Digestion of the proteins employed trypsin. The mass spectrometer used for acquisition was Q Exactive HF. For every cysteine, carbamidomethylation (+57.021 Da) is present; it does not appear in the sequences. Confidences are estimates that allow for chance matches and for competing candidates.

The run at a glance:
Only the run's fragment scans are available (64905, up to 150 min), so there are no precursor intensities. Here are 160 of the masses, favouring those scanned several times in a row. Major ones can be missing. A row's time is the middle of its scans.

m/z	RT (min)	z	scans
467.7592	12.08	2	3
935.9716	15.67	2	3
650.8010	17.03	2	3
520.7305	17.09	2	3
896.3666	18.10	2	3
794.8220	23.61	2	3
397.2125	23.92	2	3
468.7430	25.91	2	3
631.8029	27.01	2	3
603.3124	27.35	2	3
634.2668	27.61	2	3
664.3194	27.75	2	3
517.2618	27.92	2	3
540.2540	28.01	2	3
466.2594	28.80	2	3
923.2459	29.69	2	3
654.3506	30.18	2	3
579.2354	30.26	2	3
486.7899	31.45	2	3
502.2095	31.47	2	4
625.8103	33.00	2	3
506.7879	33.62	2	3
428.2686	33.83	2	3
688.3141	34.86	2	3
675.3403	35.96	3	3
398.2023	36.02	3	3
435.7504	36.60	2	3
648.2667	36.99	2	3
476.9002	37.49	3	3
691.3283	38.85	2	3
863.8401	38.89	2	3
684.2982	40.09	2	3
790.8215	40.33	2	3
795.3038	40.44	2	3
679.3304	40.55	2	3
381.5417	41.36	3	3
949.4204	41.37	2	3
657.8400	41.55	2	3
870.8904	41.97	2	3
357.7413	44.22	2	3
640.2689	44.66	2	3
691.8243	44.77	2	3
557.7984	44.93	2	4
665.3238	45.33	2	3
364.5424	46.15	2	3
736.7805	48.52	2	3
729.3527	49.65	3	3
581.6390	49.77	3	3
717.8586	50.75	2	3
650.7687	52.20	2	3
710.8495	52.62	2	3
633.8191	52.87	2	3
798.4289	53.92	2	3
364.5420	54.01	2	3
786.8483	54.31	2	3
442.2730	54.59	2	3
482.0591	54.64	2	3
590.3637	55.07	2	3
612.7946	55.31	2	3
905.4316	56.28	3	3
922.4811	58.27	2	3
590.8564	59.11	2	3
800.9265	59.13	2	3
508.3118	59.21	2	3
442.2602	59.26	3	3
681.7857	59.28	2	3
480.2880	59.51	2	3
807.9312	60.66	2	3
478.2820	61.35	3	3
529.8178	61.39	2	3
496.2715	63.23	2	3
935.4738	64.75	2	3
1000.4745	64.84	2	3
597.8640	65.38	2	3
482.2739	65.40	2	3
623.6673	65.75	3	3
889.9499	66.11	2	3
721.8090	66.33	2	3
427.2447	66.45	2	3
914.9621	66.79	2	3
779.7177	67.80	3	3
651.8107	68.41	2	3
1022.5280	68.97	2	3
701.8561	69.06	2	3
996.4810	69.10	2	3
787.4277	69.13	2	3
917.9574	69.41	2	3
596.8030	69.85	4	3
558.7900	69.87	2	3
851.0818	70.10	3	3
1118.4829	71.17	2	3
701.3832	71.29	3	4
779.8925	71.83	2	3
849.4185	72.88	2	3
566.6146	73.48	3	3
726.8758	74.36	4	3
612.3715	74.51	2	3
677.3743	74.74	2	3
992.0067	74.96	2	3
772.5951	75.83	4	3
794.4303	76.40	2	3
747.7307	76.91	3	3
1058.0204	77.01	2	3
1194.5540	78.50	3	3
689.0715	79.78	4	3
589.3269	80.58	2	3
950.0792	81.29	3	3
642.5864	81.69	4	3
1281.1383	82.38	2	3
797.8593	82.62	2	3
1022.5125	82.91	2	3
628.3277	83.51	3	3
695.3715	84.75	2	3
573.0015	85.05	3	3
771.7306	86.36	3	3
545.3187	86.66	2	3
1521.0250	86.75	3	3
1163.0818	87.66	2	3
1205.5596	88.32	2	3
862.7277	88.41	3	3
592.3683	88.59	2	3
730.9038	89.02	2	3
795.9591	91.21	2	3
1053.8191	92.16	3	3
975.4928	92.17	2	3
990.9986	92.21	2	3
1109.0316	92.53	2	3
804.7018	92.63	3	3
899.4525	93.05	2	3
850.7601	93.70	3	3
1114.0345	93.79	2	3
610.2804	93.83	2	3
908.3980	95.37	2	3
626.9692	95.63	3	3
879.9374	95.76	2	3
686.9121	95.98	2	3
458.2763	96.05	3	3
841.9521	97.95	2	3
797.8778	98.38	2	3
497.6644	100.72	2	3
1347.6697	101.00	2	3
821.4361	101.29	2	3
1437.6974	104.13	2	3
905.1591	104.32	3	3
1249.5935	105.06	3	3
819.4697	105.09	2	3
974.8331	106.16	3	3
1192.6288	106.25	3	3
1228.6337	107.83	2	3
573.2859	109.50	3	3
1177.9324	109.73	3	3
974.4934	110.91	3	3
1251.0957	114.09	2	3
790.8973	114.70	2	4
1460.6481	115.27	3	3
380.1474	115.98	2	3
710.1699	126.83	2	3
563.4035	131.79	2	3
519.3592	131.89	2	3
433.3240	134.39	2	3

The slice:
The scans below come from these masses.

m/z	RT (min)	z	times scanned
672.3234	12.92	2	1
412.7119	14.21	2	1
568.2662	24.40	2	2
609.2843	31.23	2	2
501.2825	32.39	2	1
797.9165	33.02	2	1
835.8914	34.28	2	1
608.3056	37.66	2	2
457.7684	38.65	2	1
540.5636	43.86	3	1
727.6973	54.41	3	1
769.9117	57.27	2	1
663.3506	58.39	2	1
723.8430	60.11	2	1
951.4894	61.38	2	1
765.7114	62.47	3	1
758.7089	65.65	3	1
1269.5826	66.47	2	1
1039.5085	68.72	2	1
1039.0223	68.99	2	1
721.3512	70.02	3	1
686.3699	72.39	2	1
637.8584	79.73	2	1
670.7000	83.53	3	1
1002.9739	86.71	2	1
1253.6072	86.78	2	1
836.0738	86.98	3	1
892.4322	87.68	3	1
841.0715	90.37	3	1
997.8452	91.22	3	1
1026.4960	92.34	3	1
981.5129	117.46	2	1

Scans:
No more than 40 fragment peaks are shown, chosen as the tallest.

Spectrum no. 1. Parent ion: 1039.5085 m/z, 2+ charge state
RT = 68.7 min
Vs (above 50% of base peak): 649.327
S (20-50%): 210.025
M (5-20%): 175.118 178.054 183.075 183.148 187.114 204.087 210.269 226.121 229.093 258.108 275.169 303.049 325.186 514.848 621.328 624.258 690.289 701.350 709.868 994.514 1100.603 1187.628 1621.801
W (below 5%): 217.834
Possible sequences:
1. EAGIDTGM[Oxidation]VSPQLLPNYAGK isolated at M+1: highly likely, 90%
Assigned peaks: b(2)-H2O 183.075, b(3) 258.108, y(3) 275.169, internal LPN 325.186, y(6) 649.327, y(10) 1100.603, y(11) 1187.628, b(16)-H2O 1621.801

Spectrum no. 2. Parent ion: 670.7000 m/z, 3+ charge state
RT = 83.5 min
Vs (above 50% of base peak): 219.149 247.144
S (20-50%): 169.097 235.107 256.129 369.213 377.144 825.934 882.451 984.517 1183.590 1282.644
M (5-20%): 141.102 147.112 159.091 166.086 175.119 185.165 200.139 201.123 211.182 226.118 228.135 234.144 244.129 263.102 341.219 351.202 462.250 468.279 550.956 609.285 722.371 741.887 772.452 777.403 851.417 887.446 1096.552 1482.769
Possible sequences:
1. VFIPASLVSDVYEKDLSK: almost certain, 99%
Assigned peaks: internal PA-CO 141.102, y(1) 147.112, internal PA 169.097, internal SL 201.123, a(2) 219.149, y(2) 234.144, internal KD 244.129, b(2) 247.144, internal PAS 256.129, internal IPAS 369.213, y(4) 462.250, internal PASLV 468.279, y(15)+++ 550.956, y(13)++ 741.887, y(14)++ 777.403, y(15)++ 825.934, y(7) 882.451, y(9) 1096.552, y(10) 1183.590, y(11) 1282.644, y(13) 1482.769

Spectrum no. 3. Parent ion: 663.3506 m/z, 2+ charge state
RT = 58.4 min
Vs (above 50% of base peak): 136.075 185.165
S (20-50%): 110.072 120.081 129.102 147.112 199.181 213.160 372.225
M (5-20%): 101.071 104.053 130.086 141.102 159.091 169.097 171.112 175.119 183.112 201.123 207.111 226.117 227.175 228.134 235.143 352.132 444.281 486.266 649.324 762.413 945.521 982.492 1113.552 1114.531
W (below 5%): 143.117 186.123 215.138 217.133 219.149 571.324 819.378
Possible sequences:
1. IVMGYLYNPQK: almost certain, 99%
Assigned peaks: imm Q 101.071, imm M 104.053, y(1)-H2O 129.102, y(1)-NH3 130.086, imm Y 136.075, y(1) 147.112, a(2) 185.165, b(2) 213.160, internal PQ 226.117, internal MGY 352.132, y(3) 372.225, y(4) 486.266, y(5) 649.324, y(6) 762.413, y(8) 982.492, y(9) 1113.552

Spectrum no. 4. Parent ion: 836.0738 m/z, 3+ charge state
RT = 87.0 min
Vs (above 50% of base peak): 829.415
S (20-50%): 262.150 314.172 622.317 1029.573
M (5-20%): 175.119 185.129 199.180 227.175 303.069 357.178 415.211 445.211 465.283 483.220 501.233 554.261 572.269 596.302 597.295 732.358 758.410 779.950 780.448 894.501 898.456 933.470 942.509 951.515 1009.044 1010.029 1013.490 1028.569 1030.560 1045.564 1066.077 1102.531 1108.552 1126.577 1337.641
Possible sequences:
1. ASEAAAAIGEGLQSFCIPGSVADQR isolated at M+1: highly likely, 90%
Assigned peaks: y(1) 175.119, internal IGEG 357.178, y(8)++ 415.211, b(6)-H2O 483.220, b(6) 501.233, b(7)-H2O 554.261, b(7) 572.269, y(7) 732.358, y(8) 829.415, y(9) 942.509, y(10) 1102.531

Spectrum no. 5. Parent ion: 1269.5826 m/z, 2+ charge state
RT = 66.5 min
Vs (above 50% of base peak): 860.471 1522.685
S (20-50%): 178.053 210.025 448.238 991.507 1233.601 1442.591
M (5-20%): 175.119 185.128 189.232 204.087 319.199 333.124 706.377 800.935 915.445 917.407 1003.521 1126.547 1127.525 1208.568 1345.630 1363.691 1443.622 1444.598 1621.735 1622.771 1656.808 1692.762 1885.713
Possible sequences:
1. ALVEN[Deamidated]GCTAVCEGANMPTTLEATK: highly likely, 85%
2. other: less likely, 15%
Assigned peaks: b(2) 185.128, y(3) 319.199, y(4) 448.238, y(8) 860.471, b(9) 917.407, y(9) 991.507, y(12) 1233.601, y(13)-NH3 1345.630, y(14) 1522.685, y(15) 1621.735, y(16) 1692.762

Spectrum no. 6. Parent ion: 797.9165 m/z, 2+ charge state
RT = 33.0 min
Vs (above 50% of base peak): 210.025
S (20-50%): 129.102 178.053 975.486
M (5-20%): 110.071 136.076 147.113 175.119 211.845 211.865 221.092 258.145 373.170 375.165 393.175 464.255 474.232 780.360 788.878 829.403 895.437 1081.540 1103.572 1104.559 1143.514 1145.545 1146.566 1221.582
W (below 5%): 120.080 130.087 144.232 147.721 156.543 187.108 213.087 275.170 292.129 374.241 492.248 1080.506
Possible sequences:
1. YGATVKPFNQDVQK: almost certain, 99%
Assigned peaks: imm F 120.080, y(1)-H2O 129.102, y(1)-NH3 130.087, imm Y 136.076, y(1) 147.113, b(2) 221.092, y(2)-NH3 258.145, y(2) 275.170, b(3) 292.129, y(3) 374.241, b(4)-H2O 375.165, b(4) 393.175, b(5)-H2O 474.232, b(5) 492.248, y(8) 975.486, y(9) 1103.572, b(11) 1221.582

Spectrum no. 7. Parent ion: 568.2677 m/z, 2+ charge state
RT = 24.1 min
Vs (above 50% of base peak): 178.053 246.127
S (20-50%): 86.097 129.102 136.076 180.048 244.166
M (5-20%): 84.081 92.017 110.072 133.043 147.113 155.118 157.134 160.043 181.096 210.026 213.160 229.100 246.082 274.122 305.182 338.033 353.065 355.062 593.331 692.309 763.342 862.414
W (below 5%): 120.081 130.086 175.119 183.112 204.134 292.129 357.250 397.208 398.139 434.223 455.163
Possible sequences:
1. CIVAEEETGK: almost certain, 99%
Assigned peaks: imm K-NH3 84.081, imm L/I 86.097, y(1)-H2O 129.102, y(1)-NH3 130.086, a(1) 133.043, y(1) 147.113, y(2) 204.134, a(2) 246.127, b(2) 274.122, y(3) 305.182, y(4) 434.223, y(6) 692.309, y(7) 763.342, y(8) 862.414

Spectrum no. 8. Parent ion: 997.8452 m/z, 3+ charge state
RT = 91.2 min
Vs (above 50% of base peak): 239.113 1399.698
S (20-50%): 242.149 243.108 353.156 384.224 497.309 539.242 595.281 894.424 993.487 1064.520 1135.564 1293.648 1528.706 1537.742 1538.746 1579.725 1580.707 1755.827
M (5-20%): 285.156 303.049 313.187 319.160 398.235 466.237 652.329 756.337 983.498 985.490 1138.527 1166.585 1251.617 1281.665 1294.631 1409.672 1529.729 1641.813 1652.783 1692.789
Possible sequences:
1. AVAAALAETDAVTIIGGGDSAAAVNQLGYGDK isolated at M+2: highly likely, 90%
Assigned peaks: b(3) 242.149, internal NQ 243.108, internal AVN 285.156, b(4) 313.187, y(3) 319.160, b(5) 384.224, b(6) 497.309, y(5) 539.242, y(6) 652.329, y(8) 894.424, y(9) 993.487, y(10) 1064.520, y(11) 1135.564, b(13)-H2O 1166.585, y(13) 1293.648, y(27)-H2O++ 1294.631, y(17) 1579.725, y(18) 1692.789

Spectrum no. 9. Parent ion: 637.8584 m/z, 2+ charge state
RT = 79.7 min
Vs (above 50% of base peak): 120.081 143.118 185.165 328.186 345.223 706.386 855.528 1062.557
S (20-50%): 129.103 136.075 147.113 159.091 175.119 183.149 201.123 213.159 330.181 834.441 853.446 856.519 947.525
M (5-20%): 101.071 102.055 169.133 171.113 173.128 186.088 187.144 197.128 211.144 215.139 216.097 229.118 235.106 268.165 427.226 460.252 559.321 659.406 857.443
Possible sequences:
1. VLDLQFVDGIR: almost certain, 99%
Assigned peaks: imm Q 101.071, imm F 120.081, internal GI-CO 143.118, internal GI 171.113, y(1) 175.119, a(2) 185.165, internal LD-CO 201.123, b(2) 213.159, internal LD 229.118, b(3) 328.186, y(3) 345.223, y(4) 460.252, y(5) 559.321, y(6) 706.386, y(7) 834.441, y(8) 947.525, y(9) 1062.557

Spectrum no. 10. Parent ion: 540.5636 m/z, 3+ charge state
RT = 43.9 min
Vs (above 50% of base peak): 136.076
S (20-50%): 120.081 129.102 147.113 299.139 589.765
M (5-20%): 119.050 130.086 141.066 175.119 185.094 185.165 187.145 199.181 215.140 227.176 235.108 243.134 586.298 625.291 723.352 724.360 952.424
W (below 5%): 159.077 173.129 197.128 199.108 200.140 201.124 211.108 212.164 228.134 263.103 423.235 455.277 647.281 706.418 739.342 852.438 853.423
Possible sequences:
1. YYDPENDHYFTR: almost certain, 99%
Assigned peaks: imm F 120.081, imm Y 136.076, y(1) 175.119, a(2) 299.139, y(3) 423.235, y(4) 586.298, y(9)++ 589.765, y(10)++ 647.281, y(5) 723.352, y(7) 952.424

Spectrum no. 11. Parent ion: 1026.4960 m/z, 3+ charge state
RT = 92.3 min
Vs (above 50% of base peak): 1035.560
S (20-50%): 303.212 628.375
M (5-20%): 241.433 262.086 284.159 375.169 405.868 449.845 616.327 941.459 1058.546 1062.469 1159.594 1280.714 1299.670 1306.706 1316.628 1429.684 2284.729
Possible sequences:
1. TCLACQTQVEDGMYIASLPFYPIDKR isolated at M+1: highly likely, 90%
Assigned peaks: b(2) 262.086, y(2) 303.212, b(3) 375.169, y(5) 628.375, y(8) 1035.560, b(9) 1062.469, y(11) 1306.706

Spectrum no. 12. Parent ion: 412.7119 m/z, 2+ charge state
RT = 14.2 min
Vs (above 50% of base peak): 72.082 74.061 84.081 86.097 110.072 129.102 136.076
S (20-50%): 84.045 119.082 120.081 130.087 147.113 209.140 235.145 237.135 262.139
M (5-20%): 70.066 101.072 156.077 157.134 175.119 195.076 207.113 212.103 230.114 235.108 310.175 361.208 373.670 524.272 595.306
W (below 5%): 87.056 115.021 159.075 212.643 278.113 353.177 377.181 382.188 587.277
Possible sequences:
1. TQAYVDK: highly likely, 90%
Assigned peaks: imm V 72.082, a(1) 74.061, imm Q-NH3 84.045, imm K-NH3 84.081, imm Q 101.072, y(1)-H2O 129.102, y(1)-NH3 130.087, imm Y 136.076, y(1) 147.113, b(2)-H2O 212.103, b(2) 230.114, y(2) 262.139, y(3) 361.208, y(4) 524.272, y(5) 595.306

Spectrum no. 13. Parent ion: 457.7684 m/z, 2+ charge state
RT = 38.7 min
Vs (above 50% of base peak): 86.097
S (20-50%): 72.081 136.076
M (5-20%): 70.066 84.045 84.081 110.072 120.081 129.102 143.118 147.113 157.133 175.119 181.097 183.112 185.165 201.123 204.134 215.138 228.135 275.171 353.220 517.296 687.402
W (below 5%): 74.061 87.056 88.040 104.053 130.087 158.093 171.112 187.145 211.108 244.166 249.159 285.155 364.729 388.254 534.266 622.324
Possible sequences: unknown

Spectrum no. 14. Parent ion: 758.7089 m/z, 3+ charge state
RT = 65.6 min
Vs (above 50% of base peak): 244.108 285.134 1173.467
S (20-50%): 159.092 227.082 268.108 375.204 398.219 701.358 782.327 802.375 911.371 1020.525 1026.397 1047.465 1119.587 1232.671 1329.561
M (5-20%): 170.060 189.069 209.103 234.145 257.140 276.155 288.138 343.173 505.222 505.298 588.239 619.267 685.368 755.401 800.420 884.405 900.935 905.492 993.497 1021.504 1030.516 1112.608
Possible sequences:
1. RQM[Oxidation]ASFFYPVTEVPTEAAGR isolated at M+1: highly likely, 90%
Assigned peaks: y(7) 701.358, y(8) 800.420, b(7) 884.405, b(18)++ 1021.504, y(10) 1030.516, b(8) 1047.465

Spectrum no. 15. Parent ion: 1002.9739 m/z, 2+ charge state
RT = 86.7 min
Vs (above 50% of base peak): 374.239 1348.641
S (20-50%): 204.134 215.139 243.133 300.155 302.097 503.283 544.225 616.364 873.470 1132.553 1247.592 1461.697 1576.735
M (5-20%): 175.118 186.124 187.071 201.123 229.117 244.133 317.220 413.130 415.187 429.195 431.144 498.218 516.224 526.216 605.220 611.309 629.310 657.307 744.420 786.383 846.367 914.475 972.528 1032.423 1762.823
Possible sequences:
1. LEGEDITDCVEQLEGIGK: almost certain, 99%
Assigned peaks: y(2)-H2O 186.124, internal EG 187.071, internal DI-CO 201.123, y(2) 204.134, a(2) 215.139, internal DI 229.117, b(2) 243.133, b(3) 300.155, internal GED 302.097, y(3) 317.220, y(4) 374.239, b(4) 429.195, y(5) 503.283, b(5)-H2O 526.216, b(5) 544.225, y(6) 616.364, a(6) 629.310, b(6) 657.307, y(7) 744.420, y(8) 873.470, y(9) 972.528, y(10) 1132.553, y(11) 1247.592, y(12) 1348.641, y(13) 1461.697, y(14) 1576.735, y(16) 1762.823

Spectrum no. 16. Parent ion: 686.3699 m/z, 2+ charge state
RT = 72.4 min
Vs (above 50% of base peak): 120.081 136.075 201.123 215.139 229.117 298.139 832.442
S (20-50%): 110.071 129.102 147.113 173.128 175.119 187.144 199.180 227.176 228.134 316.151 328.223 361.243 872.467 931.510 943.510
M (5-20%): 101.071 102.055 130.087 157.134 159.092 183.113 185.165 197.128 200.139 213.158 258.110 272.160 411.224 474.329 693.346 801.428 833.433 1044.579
Possible sequences:
1. DLSLAADPDITIK: almost certain, 99%
Assigned peaks: y(1)-H2O 129.102, y(1)-NH3 130.087, y(1) 147.113, a(2) 201.123, b(2) 229.117, internal AAD 258.110, internal SLA 272.160, b(3)-H2O 298.139, b(3) 316.151, internal ITI 328.223, y(3) 361.243, b(4)-H2O 411.224, y(4) 474.329, y(7) 801.428, y(8) 872.467, y(9) 943.510

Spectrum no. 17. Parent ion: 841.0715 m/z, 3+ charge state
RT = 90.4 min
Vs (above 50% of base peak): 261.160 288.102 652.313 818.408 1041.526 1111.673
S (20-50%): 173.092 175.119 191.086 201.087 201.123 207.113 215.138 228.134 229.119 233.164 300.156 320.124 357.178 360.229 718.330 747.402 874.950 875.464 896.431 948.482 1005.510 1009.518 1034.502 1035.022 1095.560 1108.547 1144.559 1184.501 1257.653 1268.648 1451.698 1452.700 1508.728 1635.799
Possible sequences:
1. MSSFGDFIALSDVCDKDTASLIK isolated at M+1: about even, 60%
2. other: about even, 40%
Assigned peaks: a(2) 191.086, b(3)-H2O 288.102, y(15)++ 818.408, y(16)++ 874.950, y(17)++ 948.482, y(19)++ 1034.502, y(13) 1451.698, y(13) isotope 1452.700, y(15) 1635.799

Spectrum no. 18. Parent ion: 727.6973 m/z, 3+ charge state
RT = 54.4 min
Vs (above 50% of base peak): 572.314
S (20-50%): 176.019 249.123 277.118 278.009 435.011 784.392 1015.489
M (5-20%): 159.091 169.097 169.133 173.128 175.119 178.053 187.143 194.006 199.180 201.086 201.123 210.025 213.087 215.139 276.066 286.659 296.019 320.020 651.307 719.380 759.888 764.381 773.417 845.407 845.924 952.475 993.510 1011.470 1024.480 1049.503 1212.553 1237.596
Possible sequences:
1. FETLQLHVGQENPDPATGAR isolated at M+1: highly likely, 90%
Assigned peaks: y(1) 175.119, a(2) 249.123, b(2) 277.118, y(6)++ 286.659, y(6) 572.314, y(8) 784.392, y(16)++ 845.407, y(18)++ 952.475, y(12) 1212.553

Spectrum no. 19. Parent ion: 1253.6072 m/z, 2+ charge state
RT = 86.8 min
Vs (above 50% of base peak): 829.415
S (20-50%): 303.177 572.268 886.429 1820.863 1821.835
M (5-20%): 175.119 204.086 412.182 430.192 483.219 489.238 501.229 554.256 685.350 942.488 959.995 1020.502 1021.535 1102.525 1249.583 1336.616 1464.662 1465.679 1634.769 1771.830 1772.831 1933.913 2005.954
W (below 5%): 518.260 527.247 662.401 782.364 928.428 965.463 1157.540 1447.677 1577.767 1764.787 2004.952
Possible sequences:
1. ASEAAAAIGEGLQSFCIPGSVADQR isolated at M+1: almost certain, 99%
Assigned peaks: y(1) 175.119, y(2) 303.177, b(5)-H2O 412.182, b(5) 430.192, b(6)-H2O 483.219, y(4) 489.238, b(6) 501.229, internal PGSVAD 527.247, b(7)-H2O 554.256, b(7) 572.268, b(8) 685.350, y(8) 829.415, b(11) 928.428, y(9) 942.488, y(10) 1102.525, y(11) 1249.583, y(12) 1336.616, y(13)-NH3 1447.677, y(13) 1464.662, y(14) 1577.767, y(15) 1634.769, y(17) 1820.863, y(18) 1933.913, y(19) 2004.952, y(19) isotope 2005.954

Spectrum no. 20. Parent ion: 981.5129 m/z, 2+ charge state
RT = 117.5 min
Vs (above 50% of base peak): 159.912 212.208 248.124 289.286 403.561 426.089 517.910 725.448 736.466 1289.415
Possible sequences:
1. NLLTAVLRNGSCFFHGR: about even, 60%
2. other: about even, 40%
Assigned peaks: b(7) 725.448

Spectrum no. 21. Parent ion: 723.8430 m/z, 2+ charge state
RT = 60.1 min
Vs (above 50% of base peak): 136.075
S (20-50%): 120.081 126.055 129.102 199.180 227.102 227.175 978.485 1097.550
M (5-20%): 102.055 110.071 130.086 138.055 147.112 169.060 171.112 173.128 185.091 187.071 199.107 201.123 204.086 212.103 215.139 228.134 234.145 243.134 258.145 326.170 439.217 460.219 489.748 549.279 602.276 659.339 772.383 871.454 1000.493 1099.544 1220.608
Possible sequences:
1. EGYPEVGLYYEK: almost certain, 99%
Assigned peaks: a(1) 102.055, y(1)-H2O 129.102, y(1)-NH3 130.086, imm Y 136.075, y(1) 147.112, b(2)-H2O 169.060, internal GL 171.112, b(2) 187.071, internal PE-CO 199.107, internal PE 227.102, y(2)-H2O 258.145, internal PEV 326.170, y(3) 439.217, y(9)++ 549.279, y(4) 602.276, internal PEVGLY 659.339, y(6) 772.383, y(7) 871.454, y(8) 1000.493, y(9) 1097.550

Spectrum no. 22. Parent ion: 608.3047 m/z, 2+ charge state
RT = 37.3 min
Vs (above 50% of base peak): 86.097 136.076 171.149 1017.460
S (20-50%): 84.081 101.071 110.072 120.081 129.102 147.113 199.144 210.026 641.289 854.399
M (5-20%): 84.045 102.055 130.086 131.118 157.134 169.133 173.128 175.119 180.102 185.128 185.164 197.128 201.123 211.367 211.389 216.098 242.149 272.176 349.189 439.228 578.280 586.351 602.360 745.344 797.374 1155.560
Possible sequences:
1. VVYGGVSDTYR: almost certain, 99%
Assigned peaks: imm Y 136.076, a(2) 171.149, y(1) 175.119, b(2) 199.144, y(3) 439.228, y(5) 641.289, y(7) 797.374, y(8) 854.399, y(9) 1017.460

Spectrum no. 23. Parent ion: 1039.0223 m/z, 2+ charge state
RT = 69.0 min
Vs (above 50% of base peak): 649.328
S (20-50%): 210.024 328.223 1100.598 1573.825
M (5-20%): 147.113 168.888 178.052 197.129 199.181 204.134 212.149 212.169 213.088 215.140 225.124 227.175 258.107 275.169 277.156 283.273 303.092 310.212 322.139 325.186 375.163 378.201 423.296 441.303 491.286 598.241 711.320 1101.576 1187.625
Possible sequences:
1. EAGIDTGM[Oxidation]VSPQLLPNYAGK: highly likely, 90%
Assigned peaks: y(1) 147.113, internal LL-CO 199.181, y(2) 204.134, internal LL 227.175, b(3) 258.107, y(3) 275.169, internal LPN 325.186, internal PNY 375.163, y(6) 649.328, y(10) 1100.598, y(11) 1187.625, y(15)-H2O 1573.825

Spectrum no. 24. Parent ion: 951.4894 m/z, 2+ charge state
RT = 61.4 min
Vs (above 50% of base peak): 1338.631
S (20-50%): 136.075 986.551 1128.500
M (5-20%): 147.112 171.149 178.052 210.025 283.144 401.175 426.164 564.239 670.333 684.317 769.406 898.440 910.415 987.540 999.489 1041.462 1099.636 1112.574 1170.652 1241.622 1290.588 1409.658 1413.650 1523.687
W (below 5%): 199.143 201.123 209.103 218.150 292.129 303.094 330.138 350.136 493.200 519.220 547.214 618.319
Possible sequences:
1. YFDYAAALPEKTDVVAK isolated at M+1: highly likely, 90%
Assigned peaks: imm Y 136.075, y(1) 147.112, y(2)-NH3 201.123, y(2) 218.150, a(2) 283.144, internal DYA 350.136, b(3) 426.164, y(9) 986.551, y(10) 1099.636, y(11) 1170.652

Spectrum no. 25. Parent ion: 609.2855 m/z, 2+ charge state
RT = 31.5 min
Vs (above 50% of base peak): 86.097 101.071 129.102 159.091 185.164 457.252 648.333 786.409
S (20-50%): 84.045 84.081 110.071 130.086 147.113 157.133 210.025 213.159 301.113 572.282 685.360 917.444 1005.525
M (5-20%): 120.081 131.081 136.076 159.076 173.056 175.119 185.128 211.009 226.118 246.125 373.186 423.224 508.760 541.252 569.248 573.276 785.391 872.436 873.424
Possible sequences:
1. GDQMTLDGPQR: almost certain, 99%
Assigned peaks: imm Q-NH3 84.045, imm L/I 86.097, imm Q 101.071, b(2) 173.056, y(1) 175.119, b(3) 301.113, y(4) 457.252, y(5) 572.282, y(6) 685.360, y(7) 786.409, y(8) 917.444

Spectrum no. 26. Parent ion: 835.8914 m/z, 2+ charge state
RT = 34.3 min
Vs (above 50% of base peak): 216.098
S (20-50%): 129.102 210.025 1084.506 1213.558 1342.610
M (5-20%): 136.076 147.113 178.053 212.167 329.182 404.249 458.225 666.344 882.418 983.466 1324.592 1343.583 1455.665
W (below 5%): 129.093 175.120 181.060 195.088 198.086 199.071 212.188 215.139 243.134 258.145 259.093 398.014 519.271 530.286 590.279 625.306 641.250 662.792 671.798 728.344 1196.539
Possible sequences:
1. SQIEETTSEFDKEK: almost certain, 99%
Assigned peaks: y(1)-H2O 129.102, y(1) 147.113, b(2)-H2O 198.086, b(2)-NH3 199.071, internal IE-CO 215.139, b(2) 216.098, internal IE 243.134, y(2)-H2O 258.145, internal EE 259.093, b(3) 329.182, y(3) 404.249, b(4) 458.225, y(4) 519.271, y(11)-H2O++ 662.792, y(5) 666.344, y(11)++ 671.798, y(12)++ 728.344, y(7) 882.418, y(8) 983.466, y(9) 1084.506, y(10)-NH3 1196.539, y(10) 1213.558, y(11)-H2O 1324.592, y(11) 1342.610, y(12) 1455.665

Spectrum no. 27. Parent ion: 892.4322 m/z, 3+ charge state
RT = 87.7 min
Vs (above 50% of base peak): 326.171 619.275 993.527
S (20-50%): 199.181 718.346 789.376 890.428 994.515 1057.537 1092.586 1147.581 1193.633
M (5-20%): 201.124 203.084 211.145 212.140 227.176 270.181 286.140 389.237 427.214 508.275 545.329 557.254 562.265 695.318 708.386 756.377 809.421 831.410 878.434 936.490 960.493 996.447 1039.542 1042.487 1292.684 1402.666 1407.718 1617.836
Possible sequences:
1. MATDGIACVHNLMLGSLTAVGGGTGDR isolated at M+1: highly likely, 90%
Assigned peaks: b(2) 203.084, internal DGI 286.140, y(6) 562.265, y(7) 619.275, y(8) 718.346, y(9) 789.376, y(18)++ 878.434, y(10) 890.428, y(13) 1147.581

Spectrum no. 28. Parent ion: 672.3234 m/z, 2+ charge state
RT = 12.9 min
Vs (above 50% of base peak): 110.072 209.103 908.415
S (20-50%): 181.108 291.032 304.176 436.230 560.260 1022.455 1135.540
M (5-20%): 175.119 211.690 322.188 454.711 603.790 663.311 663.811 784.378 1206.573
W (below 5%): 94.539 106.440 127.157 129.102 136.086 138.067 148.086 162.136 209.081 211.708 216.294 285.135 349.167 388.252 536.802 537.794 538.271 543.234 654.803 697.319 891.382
Possible sequences:
1. HALNPNHPCQR: almost certain, 99%
Assigned peaks: imm H 110.072, y(1) 175.119, a(2) 181.108, b(2) 209.103, b(3)-H2O 304.176, b(3) 322.188, y(5)++ 349.167, b(4) 436.230, y(7)++ 454.711, y(4)-NH3 543.234, y(4) 560.260, y(10)++ 603.790, precursor-H2O++ 663.311, precursor-NH3++ 663.811, y(5) 697.319, b(7) 784.378, y(7)-NH3 891.382, y(7) 908.415, y(8) 1022.455, y(9) 1135.540, y(10) 1206.573

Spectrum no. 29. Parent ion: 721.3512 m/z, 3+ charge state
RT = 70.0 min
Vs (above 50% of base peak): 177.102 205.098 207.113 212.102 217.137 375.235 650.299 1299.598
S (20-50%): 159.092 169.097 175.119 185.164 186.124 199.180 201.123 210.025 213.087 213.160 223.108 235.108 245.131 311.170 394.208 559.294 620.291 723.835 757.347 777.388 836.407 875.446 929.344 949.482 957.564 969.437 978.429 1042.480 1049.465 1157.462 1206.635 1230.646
Possible sequences:
1. GFVPNVTFPCATIHDAETGK isolated at M+1: highly likely, 85%
2. other: less likely, 15%
Assigned peaks: a(2) 177.102, y(2)-H2O 186.124, b(2) 205.098, internal VPN 311.170, y(6) 620.291, y(12)++ 650.299, y(13)++ 723.835, y(7) 757.347, y(12) 1299.598

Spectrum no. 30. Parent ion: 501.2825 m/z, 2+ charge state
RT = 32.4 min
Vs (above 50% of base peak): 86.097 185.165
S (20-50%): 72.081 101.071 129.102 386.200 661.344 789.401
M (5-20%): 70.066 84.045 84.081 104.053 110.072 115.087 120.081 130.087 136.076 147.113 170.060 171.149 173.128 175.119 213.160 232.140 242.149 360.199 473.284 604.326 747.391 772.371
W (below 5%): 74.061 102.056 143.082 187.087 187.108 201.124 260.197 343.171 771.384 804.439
Possible sequences:
1. VIQGMIQGR: almost certain, 99%
Assigned peaks: imm V 72.081, imm Q-NH3 84.045, imm L/I 86.097, imm Q 101.071, imm M 104.053, y(1) 175.119, a(2) 185.165, b(2) 213.160, y(2) 232.140, internal IQ 242.149, y(3)-NH3 343.171, y(3) 360.199, y(4) 473.284, y(5) 604.326, y(6) 661.344, y(7)-NH3 772.371, y(7) 789.401

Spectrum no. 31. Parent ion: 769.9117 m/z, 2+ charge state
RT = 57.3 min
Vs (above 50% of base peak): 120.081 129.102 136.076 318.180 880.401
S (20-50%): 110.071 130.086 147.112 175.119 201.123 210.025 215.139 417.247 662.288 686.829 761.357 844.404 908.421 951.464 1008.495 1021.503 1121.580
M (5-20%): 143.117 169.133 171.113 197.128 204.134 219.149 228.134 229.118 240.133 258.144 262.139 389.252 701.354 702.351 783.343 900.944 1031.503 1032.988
Possible sequences:
1. KEFIIFVGPSGCGK: almost certain, 99%
Assigned peaks: imm F 120.081, y(1)-H2O 129.102, y(1)-NH3 130.086, y(1) 147.112, y(2) 204.134, b(2)-H2O 240.133, b(2) 258.144, internal IFVG 417.247, y(7) 662.288, y(8) 761.357, y(9) 908.421, y(10) 1021.503

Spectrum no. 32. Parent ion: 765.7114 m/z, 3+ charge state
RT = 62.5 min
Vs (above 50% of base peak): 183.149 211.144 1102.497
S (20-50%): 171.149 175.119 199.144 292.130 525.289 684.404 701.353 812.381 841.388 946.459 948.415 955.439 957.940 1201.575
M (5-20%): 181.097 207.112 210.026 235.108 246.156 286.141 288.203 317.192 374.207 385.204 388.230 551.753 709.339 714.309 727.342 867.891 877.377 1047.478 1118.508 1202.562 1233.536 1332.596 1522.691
Possible sequences:
1. AVPIYQTSSFVFNNSDHAAAR: almost certain, 99%
Assigned peaks: y(1) 175.119, y(2) 246.156, y(3) 317.192, internal PIY 374.207, y(4) 388.230, y(5) 525.289, y(10)++ 551.753, y(7)-H2O 709.339, y(7) 727.342, y(15)++ 812.381, y(8) 841.388, y(16)-NH3++ 867.891, y(9) 955.439, y(17)++ 957.940, y(10) 1102.497, y(11) 1201.575, y(14) 1522.691

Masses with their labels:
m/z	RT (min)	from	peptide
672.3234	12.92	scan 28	HALNPNHPCQR
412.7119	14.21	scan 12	TQAYVDK
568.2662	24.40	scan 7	CIVAEEETGK
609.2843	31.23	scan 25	GDQMTLDGPQR
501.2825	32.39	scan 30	VIQGMIQGR
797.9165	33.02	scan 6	YGATVKPFNQDVQK
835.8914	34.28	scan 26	SQIEETTSEFDKEK
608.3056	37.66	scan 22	VVYGGVSDTYR
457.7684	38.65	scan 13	unlabelled
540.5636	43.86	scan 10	YYDPENDHYFTR
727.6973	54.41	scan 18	FETLQLHVGQENPDPATGAR isolated at M+1
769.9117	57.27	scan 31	KEFIIFVGPSGCGK
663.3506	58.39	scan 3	IVMGYLYNPQK
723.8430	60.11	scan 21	EGYPEVGLYYEK
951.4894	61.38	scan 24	YFDYAAALPEKTDVVAK isolated at M+1
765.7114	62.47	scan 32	AVPIYQTSSFVFNNSDHAAAR
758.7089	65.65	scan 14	RQM[Oxidation]ASFFYPVTEVPTEAAGR isolated at M+1
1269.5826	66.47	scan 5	ALVEN[Deamidated]GCTAVCEGANMPTTLEATK
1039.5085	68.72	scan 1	EAGIDTGM[Oxidation]VSPQLLPNYAGK isolated at M+1
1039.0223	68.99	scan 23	EAGIDTGM[Oxidation]VSPQLLPNYAGK
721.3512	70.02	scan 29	GFVPNVTFPCATIHDAETGK isolated at M+1
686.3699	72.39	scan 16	DLSLAADPDITIK
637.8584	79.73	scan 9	VLDLQFVDGIR
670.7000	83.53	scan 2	VFIPASLVSDVYEKDLSK
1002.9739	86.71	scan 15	LEGEDITDCVEQLEGIGK
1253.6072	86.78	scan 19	ASEAAAAIGEGLQSFCIPGSVADQR isolated at M+1
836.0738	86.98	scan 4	ASEAAAAIGEGLQSFCIPGSVADQR isolated at M+1
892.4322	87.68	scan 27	MATDGIACVHNLMLGSLTAVGGGTGDR isolated at M+1
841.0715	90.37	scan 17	MSSFGDFIALSDVCDKDTASLIK isolated at M+1 (uncertain)
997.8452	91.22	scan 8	AVAAALAETDAVTIIGGGDSAAAVNQLGYGDK isolated at M+2
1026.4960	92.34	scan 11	TCLACQTQVEDGMYIASLPFYPIDKR isolated at M+1
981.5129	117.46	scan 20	NLLTAVLRNGSCFFHGR (uncertain)